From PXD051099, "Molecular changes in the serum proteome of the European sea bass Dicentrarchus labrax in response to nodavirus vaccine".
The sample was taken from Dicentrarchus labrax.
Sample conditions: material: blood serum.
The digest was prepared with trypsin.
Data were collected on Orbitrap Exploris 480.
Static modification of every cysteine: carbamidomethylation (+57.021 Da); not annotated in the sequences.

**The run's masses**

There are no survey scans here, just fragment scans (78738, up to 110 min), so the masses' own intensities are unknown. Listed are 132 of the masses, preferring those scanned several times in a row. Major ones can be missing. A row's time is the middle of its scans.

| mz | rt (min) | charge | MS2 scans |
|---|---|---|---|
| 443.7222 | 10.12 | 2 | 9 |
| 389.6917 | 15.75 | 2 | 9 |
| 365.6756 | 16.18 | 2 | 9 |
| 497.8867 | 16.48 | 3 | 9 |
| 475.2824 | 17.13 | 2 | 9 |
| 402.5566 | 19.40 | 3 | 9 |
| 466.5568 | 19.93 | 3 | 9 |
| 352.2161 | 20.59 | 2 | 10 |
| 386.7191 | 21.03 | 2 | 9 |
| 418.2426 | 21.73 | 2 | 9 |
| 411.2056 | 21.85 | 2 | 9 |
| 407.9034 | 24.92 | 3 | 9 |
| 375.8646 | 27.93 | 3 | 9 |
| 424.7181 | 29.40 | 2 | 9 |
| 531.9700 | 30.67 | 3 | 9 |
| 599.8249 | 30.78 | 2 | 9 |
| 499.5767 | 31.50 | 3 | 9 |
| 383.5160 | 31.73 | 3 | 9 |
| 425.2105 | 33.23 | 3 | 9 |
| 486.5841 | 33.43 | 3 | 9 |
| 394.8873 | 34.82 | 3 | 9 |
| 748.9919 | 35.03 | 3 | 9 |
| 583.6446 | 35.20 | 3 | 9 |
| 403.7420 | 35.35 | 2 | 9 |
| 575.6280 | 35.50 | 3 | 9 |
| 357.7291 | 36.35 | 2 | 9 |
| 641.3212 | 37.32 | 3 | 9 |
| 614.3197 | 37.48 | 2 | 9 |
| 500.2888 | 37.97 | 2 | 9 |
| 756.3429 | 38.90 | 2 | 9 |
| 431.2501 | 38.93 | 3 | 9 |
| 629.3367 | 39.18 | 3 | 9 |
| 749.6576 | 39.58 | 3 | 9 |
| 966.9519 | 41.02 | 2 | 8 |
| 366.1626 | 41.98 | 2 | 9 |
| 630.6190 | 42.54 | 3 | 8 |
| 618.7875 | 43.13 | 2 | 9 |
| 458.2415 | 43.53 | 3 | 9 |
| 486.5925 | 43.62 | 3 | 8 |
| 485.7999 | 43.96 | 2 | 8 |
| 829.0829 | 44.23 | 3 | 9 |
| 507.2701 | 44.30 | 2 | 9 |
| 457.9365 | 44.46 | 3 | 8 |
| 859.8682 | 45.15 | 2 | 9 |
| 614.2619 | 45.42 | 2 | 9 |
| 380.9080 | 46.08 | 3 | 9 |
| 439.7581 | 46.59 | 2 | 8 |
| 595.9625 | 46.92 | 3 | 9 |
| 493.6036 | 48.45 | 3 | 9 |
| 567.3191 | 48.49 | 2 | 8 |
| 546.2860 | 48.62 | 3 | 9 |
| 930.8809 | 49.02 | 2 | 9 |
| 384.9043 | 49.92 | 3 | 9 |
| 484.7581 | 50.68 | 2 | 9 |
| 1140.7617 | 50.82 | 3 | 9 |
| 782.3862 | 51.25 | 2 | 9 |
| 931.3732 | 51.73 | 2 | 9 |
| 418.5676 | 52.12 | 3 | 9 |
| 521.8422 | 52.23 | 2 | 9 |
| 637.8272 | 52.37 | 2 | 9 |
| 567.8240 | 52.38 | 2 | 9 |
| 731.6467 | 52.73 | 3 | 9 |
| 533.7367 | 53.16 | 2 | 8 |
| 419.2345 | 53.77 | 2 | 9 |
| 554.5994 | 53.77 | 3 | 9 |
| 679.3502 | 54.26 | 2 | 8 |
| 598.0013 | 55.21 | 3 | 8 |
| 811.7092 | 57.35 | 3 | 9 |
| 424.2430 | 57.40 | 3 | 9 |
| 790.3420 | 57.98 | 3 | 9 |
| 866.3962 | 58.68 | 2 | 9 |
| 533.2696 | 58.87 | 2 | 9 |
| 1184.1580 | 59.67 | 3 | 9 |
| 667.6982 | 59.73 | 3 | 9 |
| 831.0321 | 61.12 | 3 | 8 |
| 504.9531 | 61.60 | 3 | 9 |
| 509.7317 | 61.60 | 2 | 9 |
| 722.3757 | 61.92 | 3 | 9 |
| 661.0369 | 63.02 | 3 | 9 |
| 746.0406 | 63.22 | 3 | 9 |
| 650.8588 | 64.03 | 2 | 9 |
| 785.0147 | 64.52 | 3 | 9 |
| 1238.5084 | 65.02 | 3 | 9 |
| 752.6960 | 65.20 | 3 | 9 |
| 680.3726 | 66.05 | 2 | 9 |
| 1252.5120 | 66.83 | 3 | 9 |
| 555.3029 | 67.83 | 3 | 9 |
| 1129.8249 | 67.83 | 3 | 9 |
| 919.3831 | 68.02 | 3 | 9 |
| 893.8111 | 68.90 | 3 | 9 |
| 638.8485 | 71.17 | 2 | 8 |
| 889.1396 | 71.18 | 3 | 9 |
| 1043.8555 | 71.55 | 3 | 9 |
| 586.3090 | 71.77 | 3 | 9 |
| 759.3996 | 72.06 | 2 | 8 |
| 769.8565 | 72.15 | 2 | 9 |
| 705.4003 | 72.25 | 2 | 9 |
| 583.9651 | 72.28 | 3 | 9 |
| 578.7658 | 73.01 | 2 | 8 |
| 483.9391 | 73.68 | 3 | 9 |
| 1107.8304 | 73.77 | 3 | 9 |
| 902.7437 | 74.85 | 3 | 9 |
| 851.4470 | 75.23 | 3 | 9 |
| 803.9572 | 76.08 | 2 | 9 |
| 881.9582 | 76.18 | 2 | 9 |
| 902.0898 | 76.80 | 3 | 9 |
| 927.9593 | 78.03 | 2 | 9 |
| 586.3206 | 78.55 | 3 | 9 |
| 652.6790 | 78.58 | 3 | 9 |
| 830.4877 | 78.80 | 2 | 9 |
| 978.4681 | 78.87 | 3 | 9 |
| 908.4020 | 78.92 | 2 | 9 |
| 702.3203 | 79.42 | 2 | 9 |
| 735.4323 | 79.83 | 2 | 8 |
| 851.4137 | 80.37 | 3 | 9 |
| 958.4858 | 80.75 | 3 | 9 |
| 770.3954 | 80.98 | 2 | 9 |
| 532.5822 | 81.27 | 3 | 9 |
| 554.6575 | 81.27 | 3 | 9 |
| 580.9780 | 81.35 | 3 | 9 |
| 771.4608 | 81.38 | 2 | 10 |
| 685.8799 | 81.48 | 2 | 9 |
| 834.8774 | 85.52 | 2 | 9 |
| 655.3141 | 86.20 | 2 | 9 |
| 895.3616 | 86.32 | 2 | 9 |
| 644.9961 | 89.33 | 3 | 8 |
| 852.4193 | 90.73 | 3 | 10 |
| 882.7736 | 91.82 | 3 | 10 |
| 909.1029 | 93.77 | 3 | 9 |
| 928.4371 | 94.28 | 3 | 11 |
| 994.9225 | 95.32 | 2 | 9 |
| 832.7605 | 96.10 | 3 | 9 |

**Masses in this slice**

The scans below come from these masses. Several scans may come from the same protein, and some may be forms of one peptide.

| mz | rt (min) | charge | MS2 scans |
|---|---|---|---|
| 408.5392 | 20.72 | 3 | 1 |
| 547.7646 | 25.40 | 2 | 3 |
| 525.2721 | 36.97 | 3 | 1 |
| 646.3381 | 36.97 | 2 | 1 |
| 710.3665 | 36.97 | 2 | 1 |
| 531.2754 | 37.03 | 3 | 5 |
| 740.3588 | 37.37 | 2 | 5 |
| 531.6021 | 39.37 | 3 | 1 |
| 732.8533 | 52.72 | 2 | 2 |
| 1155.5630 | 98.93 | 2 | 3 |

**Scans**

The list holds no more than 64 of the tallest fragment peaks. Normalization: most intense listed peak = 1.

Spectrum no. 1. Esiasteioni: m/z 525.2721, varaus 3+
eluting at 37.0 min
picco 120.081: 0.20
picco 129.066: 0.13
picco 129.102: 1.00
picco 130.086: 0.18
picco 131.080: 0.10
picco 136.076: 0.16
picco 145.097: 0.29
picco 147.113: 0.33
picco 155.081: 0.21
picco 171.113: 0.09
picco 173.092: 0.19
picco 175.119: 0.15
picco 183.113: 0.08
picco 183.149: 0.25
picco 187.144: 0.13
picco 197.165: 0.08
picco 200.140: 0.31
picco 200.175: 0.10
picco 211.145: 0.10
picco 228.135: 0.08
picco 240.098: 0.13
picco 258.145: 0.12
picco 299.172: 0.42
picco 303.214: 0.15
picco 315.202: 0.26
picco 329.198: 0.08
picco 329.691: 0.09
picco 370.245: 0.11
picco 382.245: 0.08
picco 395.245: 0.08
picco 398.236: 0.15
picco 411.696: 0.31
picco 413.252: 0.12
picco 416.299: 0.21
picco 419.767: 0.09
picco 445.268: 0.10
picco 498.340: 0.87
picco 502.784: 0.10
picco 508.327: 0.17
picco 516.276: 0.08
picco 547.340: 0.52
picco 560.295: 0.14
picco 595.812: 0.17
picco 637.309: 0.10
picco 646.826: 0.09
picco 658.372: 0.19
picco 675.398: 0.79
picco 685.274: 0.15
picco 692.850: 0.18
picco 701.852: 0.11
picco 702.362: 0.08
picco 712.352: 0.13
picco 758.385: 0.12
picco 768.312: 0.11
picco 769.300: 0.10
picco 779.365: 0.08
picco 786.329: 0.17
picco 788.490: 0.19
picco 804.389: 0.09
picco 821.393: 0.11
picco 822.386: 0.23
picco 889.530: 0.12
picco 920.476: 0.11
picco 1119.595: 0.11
Call: ATQT[Dehydrated]ADDTLQMIRK - moderate, 80%; alternatively AT[Dehydrated]QTADDTLQMIRK - very low, 10%
From: Apolipoprotein A-IV (A0A8C4DD04)
Peak assignments, taking the likeliest candidate:
mz,ion
129.102,y1-H2O
130.086,y1-NH3
145.097,a2
147.113,y1
155.081,b2-H2O
173.092,b2
200.140,y3-NH3^2
303.214,y2
329.691,y5-NH3^2
416.299,y3
445.268,y7^2
502.784,y8^2
547.340,y4
560.295,y9^2
595.812,y10^2
658.372,y5-NH3
675.398,y5
685.274,b7
692.850,y12-NH3^2
768.312,b8-H2O
769.300,b8-NH3
786.329,b8
788.490,y6
889.530,y7
1119.595,y9

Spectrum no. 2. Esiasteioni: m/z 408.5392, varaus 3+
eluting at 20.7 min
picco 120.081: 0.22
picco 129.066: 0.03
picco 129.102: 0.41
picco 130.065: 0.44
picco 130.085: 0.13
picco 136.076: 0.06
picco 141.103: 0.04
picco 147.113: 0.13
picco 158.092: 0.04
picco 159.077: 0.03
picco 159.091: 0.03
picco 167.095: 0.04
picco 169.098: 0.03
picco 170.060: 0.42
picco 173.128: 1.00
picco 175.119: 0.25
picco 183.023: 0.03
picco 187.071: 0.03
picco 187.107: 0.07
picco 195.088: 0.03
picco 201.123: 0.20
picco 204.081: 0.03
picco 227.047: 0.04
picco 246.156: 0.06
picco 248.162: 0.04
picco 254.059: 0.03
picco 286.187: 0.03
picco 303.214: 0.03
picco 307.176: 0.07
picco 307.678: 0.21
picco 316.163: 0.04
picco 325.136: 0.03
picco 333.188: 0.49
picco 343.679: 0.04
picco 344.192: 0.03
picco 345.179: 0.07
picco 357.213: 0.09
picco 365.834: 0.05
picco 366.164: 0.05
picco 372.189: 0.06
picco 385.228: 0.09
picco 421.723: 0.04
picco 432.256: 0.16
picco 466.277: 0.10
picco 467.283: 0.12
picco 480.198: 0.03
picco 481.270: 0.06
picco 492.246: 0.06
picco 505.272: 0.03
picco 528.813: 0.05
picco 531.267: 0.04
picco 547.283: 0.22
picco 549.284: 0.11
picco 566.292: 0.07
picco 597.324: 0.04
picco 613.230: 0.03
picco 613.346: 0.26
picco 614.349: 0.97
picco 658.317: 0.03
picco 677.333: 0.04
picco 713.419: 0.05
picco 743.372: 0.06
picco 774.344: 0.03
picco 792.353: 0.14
Call: KSQ[Deamidated]FGQDVSAR - high, 95%
From: Apolipoprotein A-IV (A0A8C4DD04)
Peak assignments:
mz,ion
120.081,imm F
158.092,y1-NH3
167.095,y3^2
175.119,y1
246.156,y2
316.163,y3-NH3
333.188,y3
345.179,b3
432.256,y4
492.246,b4
547.283,y5
658.317,y6-NH3
677.333,b6
774.344,b7-H2O
792.353,b7

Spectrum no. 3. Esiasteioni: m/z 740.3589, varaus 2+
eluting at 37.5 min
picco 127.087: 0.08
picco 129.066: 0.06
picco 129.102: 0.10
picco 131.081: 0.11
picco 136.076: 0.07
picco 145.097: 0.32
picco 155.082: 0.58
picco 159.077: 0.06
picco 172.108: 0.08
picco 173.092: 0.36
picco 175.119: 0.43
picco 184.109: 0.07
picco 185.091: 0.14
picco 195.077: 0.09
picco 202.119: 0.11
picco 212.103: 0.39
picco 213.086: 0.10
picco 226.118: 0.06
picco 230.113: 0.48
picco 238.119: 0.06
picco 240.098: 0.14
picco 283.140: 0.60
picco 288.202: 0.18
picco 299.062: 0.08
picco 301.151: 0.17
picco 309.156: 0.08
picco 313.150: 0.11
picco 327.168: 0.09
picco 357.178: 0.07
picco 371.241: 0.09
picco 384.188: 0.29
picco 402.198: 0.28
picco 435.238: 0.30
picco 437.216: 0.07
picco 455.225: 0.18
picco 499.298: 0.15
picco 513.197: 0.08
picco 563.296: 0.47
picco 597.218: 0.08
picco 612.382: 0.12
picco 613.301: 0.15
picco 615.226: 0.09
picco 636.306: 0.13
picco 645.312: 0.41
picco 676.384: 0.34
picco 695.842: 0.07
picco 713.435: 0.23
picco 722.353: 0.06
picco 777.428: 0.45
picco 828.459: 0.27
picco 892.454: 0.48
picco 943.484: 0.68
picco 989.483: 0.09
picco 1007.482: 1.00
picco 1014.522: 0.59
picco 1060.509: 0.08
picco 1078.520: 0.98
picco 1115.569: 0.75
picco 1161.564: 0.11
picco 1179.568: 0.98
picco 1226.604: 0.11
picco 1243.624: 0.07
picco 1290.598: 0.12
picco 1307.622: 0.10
Call: ATQTADDTLQM[Oxidation]IR - very high, 99%
From: Apolipoprotein A-IV (A0A8C4DD04)
Peak assignments:
mz,ion
145.097,a2
155.082,b2-H2O
173.092,b2
175.119,y1
202.119,TQ-CO internal
212.103,TQ-H2O internal
230.113,TQ internal
283.140,b3-H2O
288.202,y2
301.151,b3
371.241,y3-CH4SO
384.188,b4-H2O
402.198,b4
435.238,y3
455.225,b5-H2O
499.298,y4-CH4SO
563.296,y4
612.382,y5-CH4SO
645.312,y11-H2O^2
676.384,y5
695.842,y12-H2O^2
713.435,y6-CH4SO
777.428,y6
828.459,y7-CH4SO
892.454,y7
943.484,y8-CH4SO
1007.482,y8
1014.522,y9-CH4SO
1060.509,y9-H2O
1078.520,y9
1115.569,y10-CH4SO
1161.564,y10-H2O
1179.568,y10
1243.624,y11-CH4SO
1290.598,y11-NH3
1307.622,y11

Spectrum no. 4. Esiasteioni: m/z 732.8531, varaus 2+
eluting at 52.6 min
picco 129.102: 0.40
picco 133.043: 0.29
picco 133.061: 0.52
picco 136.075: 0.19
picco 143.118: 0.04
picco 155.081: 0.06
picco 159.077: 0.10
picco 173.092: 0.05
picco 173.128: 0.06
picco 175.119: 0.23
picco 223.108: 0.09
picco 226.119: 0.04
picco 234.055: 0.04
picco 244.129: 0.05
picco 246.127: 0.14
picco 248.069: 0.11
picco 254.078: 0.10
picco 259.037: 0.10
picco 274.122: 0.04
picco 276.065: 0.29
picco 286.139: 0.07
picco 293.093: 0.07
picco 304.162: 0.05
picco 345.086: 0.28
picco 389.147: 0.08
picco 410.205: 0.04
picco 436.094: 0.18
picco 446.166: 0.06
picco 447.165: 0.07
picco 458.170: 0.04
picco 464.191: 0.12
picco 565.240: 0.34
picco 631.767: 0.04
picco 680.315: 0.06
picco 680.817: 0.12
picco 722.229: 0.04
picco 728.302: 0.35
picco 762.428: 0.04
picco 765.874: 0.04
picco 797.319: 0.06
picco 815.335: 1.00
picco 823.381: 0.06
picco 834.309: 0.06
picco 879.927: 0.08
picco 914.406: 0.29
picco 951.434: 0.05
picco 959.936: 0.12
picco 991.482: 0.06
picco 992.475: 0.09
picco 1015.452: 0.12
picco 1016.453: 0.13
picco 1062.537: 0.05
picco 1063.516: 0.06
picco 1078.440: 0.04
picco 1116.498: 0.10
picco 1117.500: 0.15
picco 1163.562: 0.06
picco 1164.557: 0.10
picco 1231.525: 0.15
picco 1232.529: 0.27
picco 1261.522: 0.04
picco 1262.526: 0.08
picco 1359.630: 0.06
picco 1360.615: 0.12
Compared with scan 3, the neutral mass is about 15.01 Da lighter. Shared peaks include that scan's b2 and y1. Shifted by that mass: scan 3's y6 to 762.428, y8 to 992.475, y9 to 1063.516, y10 to 1164.557.
Call: ATQTADDTLQ[Deamidated]MIR - moderate, 80%
From: Apolipoprotein A-IV (A0A8C4DD04), if the peptide is right
Peak assignments:
mz,ion
155.081,b2-H2O
173.092,b2
175.119,y1
762.428,y6
992.475,y8
1063.516,y9
1164.557,y10

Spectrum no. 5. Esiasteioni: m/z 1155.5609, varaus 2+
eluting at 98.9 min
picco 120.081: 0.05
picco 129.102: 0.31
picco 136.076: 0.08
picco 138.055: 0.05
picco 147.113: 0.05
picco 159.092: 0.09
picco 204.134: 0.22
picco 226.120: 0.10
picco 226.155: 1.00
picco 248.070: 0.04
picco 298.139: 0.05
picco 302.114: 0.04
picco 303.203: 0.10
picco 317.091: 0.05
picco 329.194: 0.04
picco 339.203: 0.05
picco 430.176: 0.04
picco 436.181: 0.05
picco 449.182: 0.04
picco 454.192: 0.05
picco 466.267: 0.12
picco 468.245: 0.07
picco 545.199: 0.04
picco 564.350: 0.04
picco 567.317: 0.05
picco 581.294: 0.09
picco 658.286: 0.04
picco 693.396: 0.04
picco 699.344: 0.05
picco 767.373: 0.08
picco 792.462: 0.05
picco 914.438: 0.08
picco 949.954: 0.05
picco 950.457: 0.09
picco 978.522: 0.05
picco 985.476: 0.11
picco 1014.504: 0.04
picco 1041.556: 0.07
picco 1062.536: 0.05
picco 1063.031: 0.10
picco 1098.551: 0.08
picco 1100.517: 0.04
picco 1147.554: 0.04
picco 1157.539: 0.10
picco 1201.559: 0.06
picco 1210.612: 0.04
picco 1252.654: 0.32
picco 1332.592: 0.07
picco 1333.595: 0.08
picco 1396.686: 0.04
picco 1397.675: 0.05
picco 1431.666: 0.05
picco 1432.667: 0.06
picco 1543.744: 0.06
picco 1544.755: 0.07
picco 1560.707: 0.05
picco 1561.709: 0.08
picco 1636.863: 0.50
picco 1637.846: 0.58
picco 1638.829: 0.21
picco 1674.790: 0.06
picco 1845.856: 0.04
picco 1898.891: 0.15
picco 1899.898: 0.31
Call: DAPKPQLEVMTDAFWDYVGK - very high, 99%
From: Apolipoprotein A-IV (A0A8C4DD04)
Peak assignments:
mz,ion
120.081,imm F
129.102,y1-H2O
136.076,imm Y
147.113,y1
159.092,imm W
204.134,y2
303.203,y3
339.203,PQL internal
449.182,FWD internal
466.267,y4
468.245,PQLE internal
564.350,PKPQL internal
567.317,PQLEV internal
581.294,y5
658.286,y11-NH3^2
693.396,PKPQLE internal
767.373,y6
914.438,y7
949.954,y16^2
950.457,y16^2 iso1
978.522,b9
985.476,y8
1062.536,y18^2
1063.031,y18^2 iso1
1100.517,y9
1201.559,y10
1210.612,b11
1332.592,y11
1333.595,y11 iso1
1396.686,b13
1431.666,y12
1432.667,y12 iso1
1543.744,b14
1544.755,b14 iso1
1560.707,y13
1561.709,y13 iso1
1898.891,y16
1899.898,y16 iso1

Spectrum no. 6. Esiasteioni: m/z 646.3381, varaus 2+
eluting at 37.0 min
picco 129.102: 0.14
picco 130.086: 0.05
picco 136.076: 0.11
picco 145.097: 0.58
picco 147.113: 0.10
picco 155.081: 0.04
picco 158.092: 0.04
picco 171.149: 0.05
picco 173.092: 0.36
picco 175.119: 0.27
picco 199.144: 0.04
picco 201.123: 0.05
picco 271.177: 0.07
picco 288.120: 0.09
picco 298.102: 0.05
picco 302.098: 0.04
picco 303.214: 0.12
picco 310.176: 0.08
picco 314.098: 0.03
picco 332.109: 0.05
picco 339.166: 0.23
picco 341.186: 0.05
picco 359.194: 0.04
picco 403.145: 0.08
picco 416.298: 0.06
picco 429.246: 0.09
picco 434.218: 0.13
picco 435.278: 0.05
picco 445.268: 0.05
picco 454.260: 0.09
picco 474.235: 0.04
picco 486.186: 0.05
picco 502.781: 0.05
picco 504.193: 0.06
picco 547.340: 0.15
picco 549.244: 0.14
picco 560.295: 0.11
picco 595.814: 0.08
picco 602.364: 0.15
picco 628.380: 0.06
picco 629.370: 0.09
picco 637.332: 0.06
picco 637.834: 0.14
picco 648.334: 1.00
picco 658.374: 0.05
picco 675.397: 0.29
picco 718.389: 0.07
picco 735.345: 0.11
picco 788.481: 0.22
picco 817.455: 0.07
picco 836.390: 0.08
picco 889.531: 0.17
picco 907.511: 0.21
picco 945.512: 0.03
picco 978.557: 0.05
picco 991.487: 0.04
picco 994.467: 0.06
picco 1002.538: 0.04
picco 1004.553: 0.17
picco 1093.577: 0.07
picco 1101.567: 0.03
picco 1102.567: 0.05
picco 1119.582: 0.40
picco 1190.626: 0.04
Call: TADDTLQMIRK - very high, 99%
From: Apolipoprotein A-IV (A0A8C4DD04)
Peak assignments:
mz,ion
129.102,y1-H2O
130.086,y1-NH3
145.097,a2
147.113,y1
155.081,b2-H2O
173.092,b2
288.120,b3
302.098,ADD internal
303.214,y2
314.098,DDT-H2O internal
332.109,DDT internal
403.145,b4
416.298,y3
445.268,y7^2
474.235,TLQM internal
486.186,b5-H2O
502.781,y8^2
504.193,b5
547.340,y4
560.295,y9^2
595.814,y10^2
637.332,prec-H2O^2
658.374,y5-NH3
675.397,y5
788.481,y6
889.531,y7
1004.553,y8
1101.567,y9-H2O
1119.582,y9
1190.626,y10

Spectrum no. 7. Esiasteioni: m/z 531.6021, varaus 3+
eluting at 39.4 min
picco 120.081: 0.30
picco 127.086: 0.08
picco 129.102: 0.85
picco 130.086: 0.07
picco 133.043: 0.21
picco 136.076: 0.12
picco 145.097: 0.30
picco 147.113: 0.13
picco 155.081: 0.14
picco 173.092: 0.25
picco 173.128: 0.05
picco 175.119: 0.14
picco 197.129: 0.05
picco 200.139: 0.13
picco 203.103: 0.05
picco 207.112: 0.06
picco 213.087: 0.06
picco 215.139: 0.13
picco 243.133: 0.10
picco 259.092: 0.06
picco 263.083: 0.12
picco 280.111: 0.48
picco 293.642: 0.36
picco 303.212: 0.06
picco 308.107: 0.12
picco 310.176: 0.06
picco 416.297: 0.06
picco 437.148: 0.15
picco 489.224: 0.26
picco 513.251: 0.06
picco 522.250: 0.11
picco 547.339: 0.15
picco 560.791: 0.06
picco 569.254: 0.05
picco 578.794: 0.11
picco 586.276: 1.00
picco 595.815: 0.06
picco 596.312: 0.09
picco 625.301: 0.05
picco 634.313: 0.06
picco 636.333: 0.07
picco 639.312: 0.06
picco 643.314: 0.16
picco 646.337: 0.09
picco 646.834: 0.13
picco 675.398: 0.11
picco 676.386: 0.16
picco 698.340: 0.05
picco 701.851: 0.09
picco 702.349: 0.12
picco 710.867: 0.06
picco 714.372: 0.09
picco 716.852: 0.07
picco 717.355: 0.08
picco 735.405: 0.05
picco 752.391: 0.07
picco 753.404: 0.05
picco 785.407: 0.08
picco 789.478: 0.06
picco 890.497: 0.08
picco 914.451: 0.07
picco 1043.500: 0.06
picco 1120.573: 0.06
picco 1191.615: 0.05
Relative to scan 6, this peptide measures about 301.12 Da heavier. The peaks in common include that scan's y1, y2, y3 and y4. Shifted by that mass, divided by the ion's charge: scan 6's y9^2 to 710.867 (y12^2 here).
Call: ATQTADDTLQ[Deamidated]MIRK - very high, 98%
From: Apolipoprotein A-IV (A0A8C4DD04)
Peak assignments:
mz,ion
129.102,y1-H2O
130.086,y1-NH3
145.097,a2
147.113,y1
155.081,b2-H2O
173.092,b2
200.139,y3-NH3^2
303.212,y2
416.297,y3
547.339,y4
560.791,y9^2
596.312,y10^2
646.834,y11^2
676.386,y5
701.851,y12-H2O^2
702.349,y12-NH3^2
710.867,y12^2
752.391,y13-H2O^2
789.478,y6
890.497,y7
1120.573,y9
1191.615,y10

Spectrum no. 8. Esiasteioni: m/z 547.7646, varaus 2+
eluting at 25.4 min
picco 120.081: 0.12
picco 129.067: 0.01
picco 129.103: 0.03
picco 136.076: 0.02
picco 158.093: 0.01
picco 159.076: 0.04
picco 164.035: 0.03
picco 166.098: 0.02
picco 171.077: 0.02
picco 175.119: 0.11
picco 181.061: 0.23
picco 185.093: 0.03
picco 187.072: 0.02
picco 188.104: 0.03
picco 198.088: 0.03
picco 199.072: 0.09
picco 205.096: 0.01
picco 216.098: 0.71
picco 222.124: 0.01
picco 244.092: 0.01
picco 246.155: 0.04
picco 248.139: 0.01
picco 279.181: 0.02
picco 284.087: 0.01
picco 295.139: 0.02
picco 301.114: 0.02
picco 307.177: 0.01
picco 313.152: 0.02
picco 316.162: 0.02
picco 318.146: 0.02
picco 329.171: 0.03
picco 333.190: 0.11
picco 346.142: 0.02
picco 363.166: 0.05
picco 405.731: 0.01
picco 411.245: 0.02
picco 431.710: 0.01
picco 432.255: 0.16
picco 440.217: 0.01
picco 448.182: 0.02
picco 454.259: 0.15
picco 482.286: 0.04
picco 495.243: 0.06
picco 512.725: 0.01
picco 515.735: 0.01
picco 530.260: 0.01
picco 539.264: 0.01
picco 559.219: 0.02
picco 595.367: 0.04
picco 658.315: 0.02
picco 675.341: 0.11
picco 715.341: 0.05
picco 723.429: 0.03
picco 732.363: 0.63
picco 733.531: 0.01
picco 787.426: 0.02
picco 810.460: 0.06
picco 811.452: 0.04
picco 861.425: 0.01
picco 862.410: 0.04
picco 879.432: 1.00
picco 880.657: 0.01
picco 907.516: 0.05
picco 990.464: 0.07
Relative to scan 2, this peptide measures about 129.08 Da lighter. The peaks in common include that scan's y1, y2, y3 and y4. Shifted by that mass: that scan's b3 to 216.098 (b2 here), b4 to 363.166 (b3 here).
Call: SQFGQDVSAR - very high, 99%
From: Apolipoprotein A-IV (A0A8C4DD04)
Peak assignments:
mz,ion
120.081,imm F
158.093,y1-NH3
159.076,SA internal
175.119,y1
188.104,a2
198.088,b2-H2O
199.072,b2-NH3
205.096,FG internal
216.098,b2
244.092,QD internal
246.155,y2
301.114,GQD internal
316.162,y3-NH3
329.171,y6-H2O^2
333.190,y3
346.142,b3-NH3
363.166,b3
431.710,y8-NH3^2
432.255,y4
440.217,y8^2
448.182,FGQD internal
495.243,y9-H2O^2
530.260,y5-NH3
658.315,y6-NH3
675.341,y6
715.341,y7-NH3
732.363,y7
861.425,y8-H2O
862.410,y8-NH3
879.432,y8
990.464,y9-NH3

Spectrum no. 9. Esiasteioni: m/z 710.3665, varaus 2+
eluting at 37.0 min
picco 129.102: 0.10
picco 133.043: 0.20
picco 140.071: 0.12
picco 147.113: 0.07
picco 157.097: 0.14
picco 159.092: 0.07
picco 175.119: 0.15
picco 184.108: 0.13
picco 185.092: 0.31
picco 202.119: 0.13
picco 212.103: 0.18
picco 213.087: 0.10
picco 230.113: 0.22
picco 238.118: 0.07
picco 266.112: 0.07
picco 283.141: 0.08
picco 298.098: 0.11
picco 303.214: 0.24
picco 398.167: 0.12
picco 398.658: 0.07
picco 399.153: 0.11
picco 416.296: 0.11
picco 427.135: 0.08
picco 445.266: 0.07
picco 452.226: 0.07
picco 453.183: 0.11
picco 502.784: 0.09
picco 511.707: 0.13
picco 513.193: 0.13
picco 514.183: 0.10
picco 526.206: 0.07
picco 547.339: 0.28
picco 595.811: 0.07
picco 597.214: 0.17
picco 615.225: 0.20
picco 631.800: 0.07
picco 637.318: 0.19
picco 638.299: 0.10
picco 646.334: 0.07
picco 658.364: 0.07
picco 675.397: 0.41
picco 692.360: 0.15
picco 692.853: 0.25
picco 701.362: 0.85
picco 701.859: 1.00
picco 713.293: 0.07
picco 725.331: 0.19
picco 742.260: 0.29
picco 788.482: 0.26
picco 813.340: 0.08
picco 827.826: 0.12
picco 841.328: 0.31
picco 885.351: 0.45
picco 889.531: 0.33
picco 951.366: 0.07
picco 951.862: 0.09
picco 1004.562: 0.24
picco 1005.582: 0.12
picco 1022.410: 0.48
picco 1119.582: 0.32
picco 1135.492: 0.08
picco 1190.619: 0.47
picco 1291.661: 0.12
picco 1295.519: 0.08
Relative to scan 6, the neutral mass is about 128.06 Da heavier. The peaks in common include scan 6's y6, y7, y7^2, y8, y8^2, y9, y10 and y10^2.
Call: QTADDTLQMIRK - very high, 99%
From: Apolipoprotein A-IV (A0A8C4DD04)
Peak assignments:
mz,ion
129.102,y1-H2O
147.113,y1
202.119,a2
212.103,b2-H2O
213.087,b2-NH3
230.113,b2
283.141,b3-H2O
303.214,y2
398.167,b4-H2O
399.153,b4-NH3
416.296,y3
445.266,y7^2
502.784,y8^2
513.193,b5-H2O
514.183,b5-NH3
547.339,y4
595.811,y10^2
615.225,b6-NH3
637.318,b11^2
646.334,y11^2
658.364,y5-NH3
675.397,y5
701.362,prec-H2O^2
701.859,prec-NH3^2
788.482,y6
889.531,y7
1004.562,y8
1119.582,y9
1190.619,y10
1291.661,y11

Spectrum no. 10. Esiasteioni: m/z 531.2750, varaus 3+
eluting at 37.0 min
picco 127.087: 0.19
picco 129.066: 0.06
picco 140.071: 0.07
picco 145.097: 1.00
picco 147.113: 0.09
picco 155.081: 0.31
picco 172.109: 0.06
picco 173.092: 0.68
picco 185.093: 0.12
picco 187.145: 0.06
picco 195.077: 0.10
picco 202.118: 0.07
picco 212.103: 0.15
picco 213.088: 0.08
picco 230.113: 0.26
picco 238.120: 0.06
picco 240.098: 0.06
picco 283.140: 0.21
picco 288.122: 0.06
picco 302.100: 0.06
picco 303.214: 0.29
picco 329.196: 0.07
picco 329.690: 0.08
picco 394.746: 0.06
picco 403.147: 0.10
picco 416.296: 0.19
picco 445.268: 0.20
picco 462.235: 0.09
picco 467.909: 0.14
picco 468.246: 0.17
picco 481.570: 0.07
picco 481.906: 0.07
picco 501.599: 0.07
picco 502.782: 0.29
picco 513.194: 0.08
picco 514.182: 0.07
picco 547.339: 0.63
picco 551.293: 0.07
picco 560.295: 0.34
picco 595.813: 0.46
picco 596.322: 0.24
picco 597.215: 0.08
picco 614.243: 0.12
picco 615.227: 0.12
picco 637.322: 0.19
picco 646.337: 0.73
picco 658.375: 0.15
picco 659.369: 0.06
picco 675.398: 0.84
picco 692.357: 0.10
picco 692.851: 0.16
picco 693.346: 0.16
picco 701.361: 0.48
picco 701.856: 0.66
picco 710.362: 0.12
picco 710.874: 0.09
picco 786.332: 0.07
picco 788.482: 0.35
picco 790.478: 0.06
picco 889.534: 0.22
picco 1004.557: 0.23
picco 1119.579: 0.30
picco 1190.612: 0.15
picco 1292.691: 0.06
Relative to scan 7, this peptide measures about 0.98 Da lighter. Recurring here: that scan's b2, y1, y2, y3 and y4. Moved by the same mass, divided by the ion's charge: that scan's y5 to 675.398, y6 to 788.482, y7 to 889.534, y9 to 1119.579, y9^2 to 560.295.
Call: ATQTADDTLQMIRK - very high, 99%
From: Apolipoprotein A-IV (A0A8C4DD04)
Peak assignments:
mz,ion
145.097,a2
147.113,y1
155.081,b2-H2O
173.092,b2
202.118,TQ-CO internal
212.103,TQ-H2O internal
230.113,TQ internal
283.140,b3-H2O
302.100,ADD internal
303.214,y2
329.690,y5-NH3^2
394.746,y6^2
403.147,TADD internal
416.296,y3
445.268,y7^2
502.782,y8^2
547.339,y4
551.293,y9-H2O^2
560.295,y9^2
595.813,y10^2
646.337,y11^2
658.375,y5-NH3
675.398,y5
701.361,y12-H2O^2
701.856,y12-NH3^2
710.362,y12^2
786.332,b8-H2O
788.482,y6
889.534,y7
1004.557,y8
1119.579,y9
1190.612,y10

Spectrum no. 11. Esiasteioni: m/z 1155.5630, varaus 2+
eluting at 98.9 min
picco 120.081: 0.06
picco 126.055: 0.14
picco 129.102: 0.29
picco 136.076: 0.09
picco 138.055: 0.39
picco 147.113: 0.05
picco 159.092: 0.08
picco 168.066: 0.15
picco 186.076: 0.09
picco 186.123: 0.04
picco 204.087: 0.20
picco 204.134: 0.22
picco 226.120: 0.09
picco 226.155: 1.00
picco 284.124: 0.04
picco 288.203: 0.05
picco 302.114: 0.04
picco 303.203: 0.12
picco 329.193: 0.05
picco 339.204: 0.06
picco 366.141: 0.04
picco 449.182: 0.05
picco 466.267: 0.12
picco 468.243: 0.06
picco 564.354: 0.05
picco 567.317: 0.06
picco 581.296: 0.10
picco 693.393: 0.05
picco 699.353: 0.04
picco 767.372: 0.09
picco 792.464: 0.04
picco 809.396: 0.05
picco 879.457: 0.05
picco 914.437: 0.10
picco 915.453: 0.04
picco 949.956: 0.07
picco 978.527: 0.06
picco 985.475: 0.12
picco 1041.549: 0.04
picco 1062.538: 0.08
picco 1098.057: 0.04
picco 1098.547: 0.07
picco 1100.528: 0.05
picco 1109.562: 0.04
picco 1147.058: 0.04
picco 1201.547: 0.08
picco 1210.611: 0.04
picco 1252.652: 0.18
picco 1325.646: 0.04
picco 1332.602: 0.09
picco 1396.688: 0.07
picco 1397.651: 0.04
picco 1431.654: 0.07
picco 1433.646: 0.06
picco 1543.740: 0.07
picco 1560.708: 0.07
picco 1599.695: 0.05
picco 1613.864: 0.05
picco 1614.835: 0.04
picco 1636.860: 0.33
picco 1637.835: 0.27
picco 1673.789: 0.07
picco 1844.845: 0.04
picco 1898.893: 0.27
Same precursor as scan 5 and at about the same time. Recurring here: scan 5's y8, y10, y11, y12, y13, y16, y16^2 and y18^2.
Call: DAPKPQLEVMTDAFWDYVGK - very high, 99%
From: Apolipoprotein A-IV (A0A8C4DD04)
Peak assignments:
mz,ion
120.081,imm F
129.102,y1-H2O
136.076,imm Y
147.113,y1
159.092,imm W
186.123,y2-H2O
204.134,y2
284.124,b3
303.203,y3
339.204,PQL internal
449.182,FWD internal
466.267,y4
468.243,PQLE internal
564.354,PKPQL internal
567.317,PQLEV internal
581.296,y5
693.393,PKPQLE internal
767.372,y6
879.457,b8
914.437,y7
949.956,y16^2
978.527,b9
985.475,y8
1062.538,y18^2
1098.057,y19^2
1109.562,b10
1147.058,prec-NH3^2
1201.547,y10
1210.611,b11
1325.646,b12
1332.602,y11
1396.688,b13
1431.654,y12
1543.740,b14
1560.708,y13
1673.789,y14
1844.845,b16
1898.893,y16

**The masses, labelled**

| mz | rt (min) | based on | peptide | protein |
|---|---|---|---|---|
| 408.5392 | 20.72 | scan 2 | KSQ[Deamidated]FGQDVSAR | Apolipoprotein A-IV (A0A8C4DD04) |
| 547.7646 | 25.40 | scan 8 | SQFGQDVSAR | Apolipoprotein A-IV (A0A8C4DD04) |
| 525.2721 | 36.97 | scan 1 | ATQT[Dehydrated]ADDTLQMIRK (site uncertain) | Apolipoprotein A-IV (A0A8C4DD04) |
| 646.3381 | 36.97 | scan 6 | TADDTLQMIRK | Apolipoprotein A-IV (A0A8C4DD04) |
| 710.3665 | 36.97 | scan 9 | QTADDTLQMIRK | Apolipoprotein A-IV (A0A8C4DD04) |
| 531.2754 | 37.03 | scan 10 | ATQTADDTLQMIRK | Apolipoprotein A-IV (A0A8C4DD04) |
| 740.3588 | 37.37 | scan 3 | ATQTADDTLQM[Oxidation]IR | Apolipoprotein A-IV (A0A8C4DD04) |
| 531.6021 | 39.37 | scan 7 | ATQTADDTLQ[Deamidated]MIRK | Apolipoprotein A-IV (A0A8C4DD04) |
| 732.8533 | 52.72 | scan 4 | ATQTADDTLQ[Deamidated]MIR (uncertain) | Apolipoprotein A-IV (A0A8C4DD04), if the peptide is right |
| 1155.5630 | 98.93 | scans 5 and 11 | DAPKPQLEVMTDAFWDYVGK | Apolipoprotein A-IV (A0A8C4DD04) |

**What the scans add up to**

- Scans 1, 2, 3, 5, 6, 7, 8, 9, 10 and 11: 7 peptides of Apolipoprotein A-IV (A0A8C4DD04). These scans cover residues 54-97 of its 286 residues. Scan 4 may belong here too.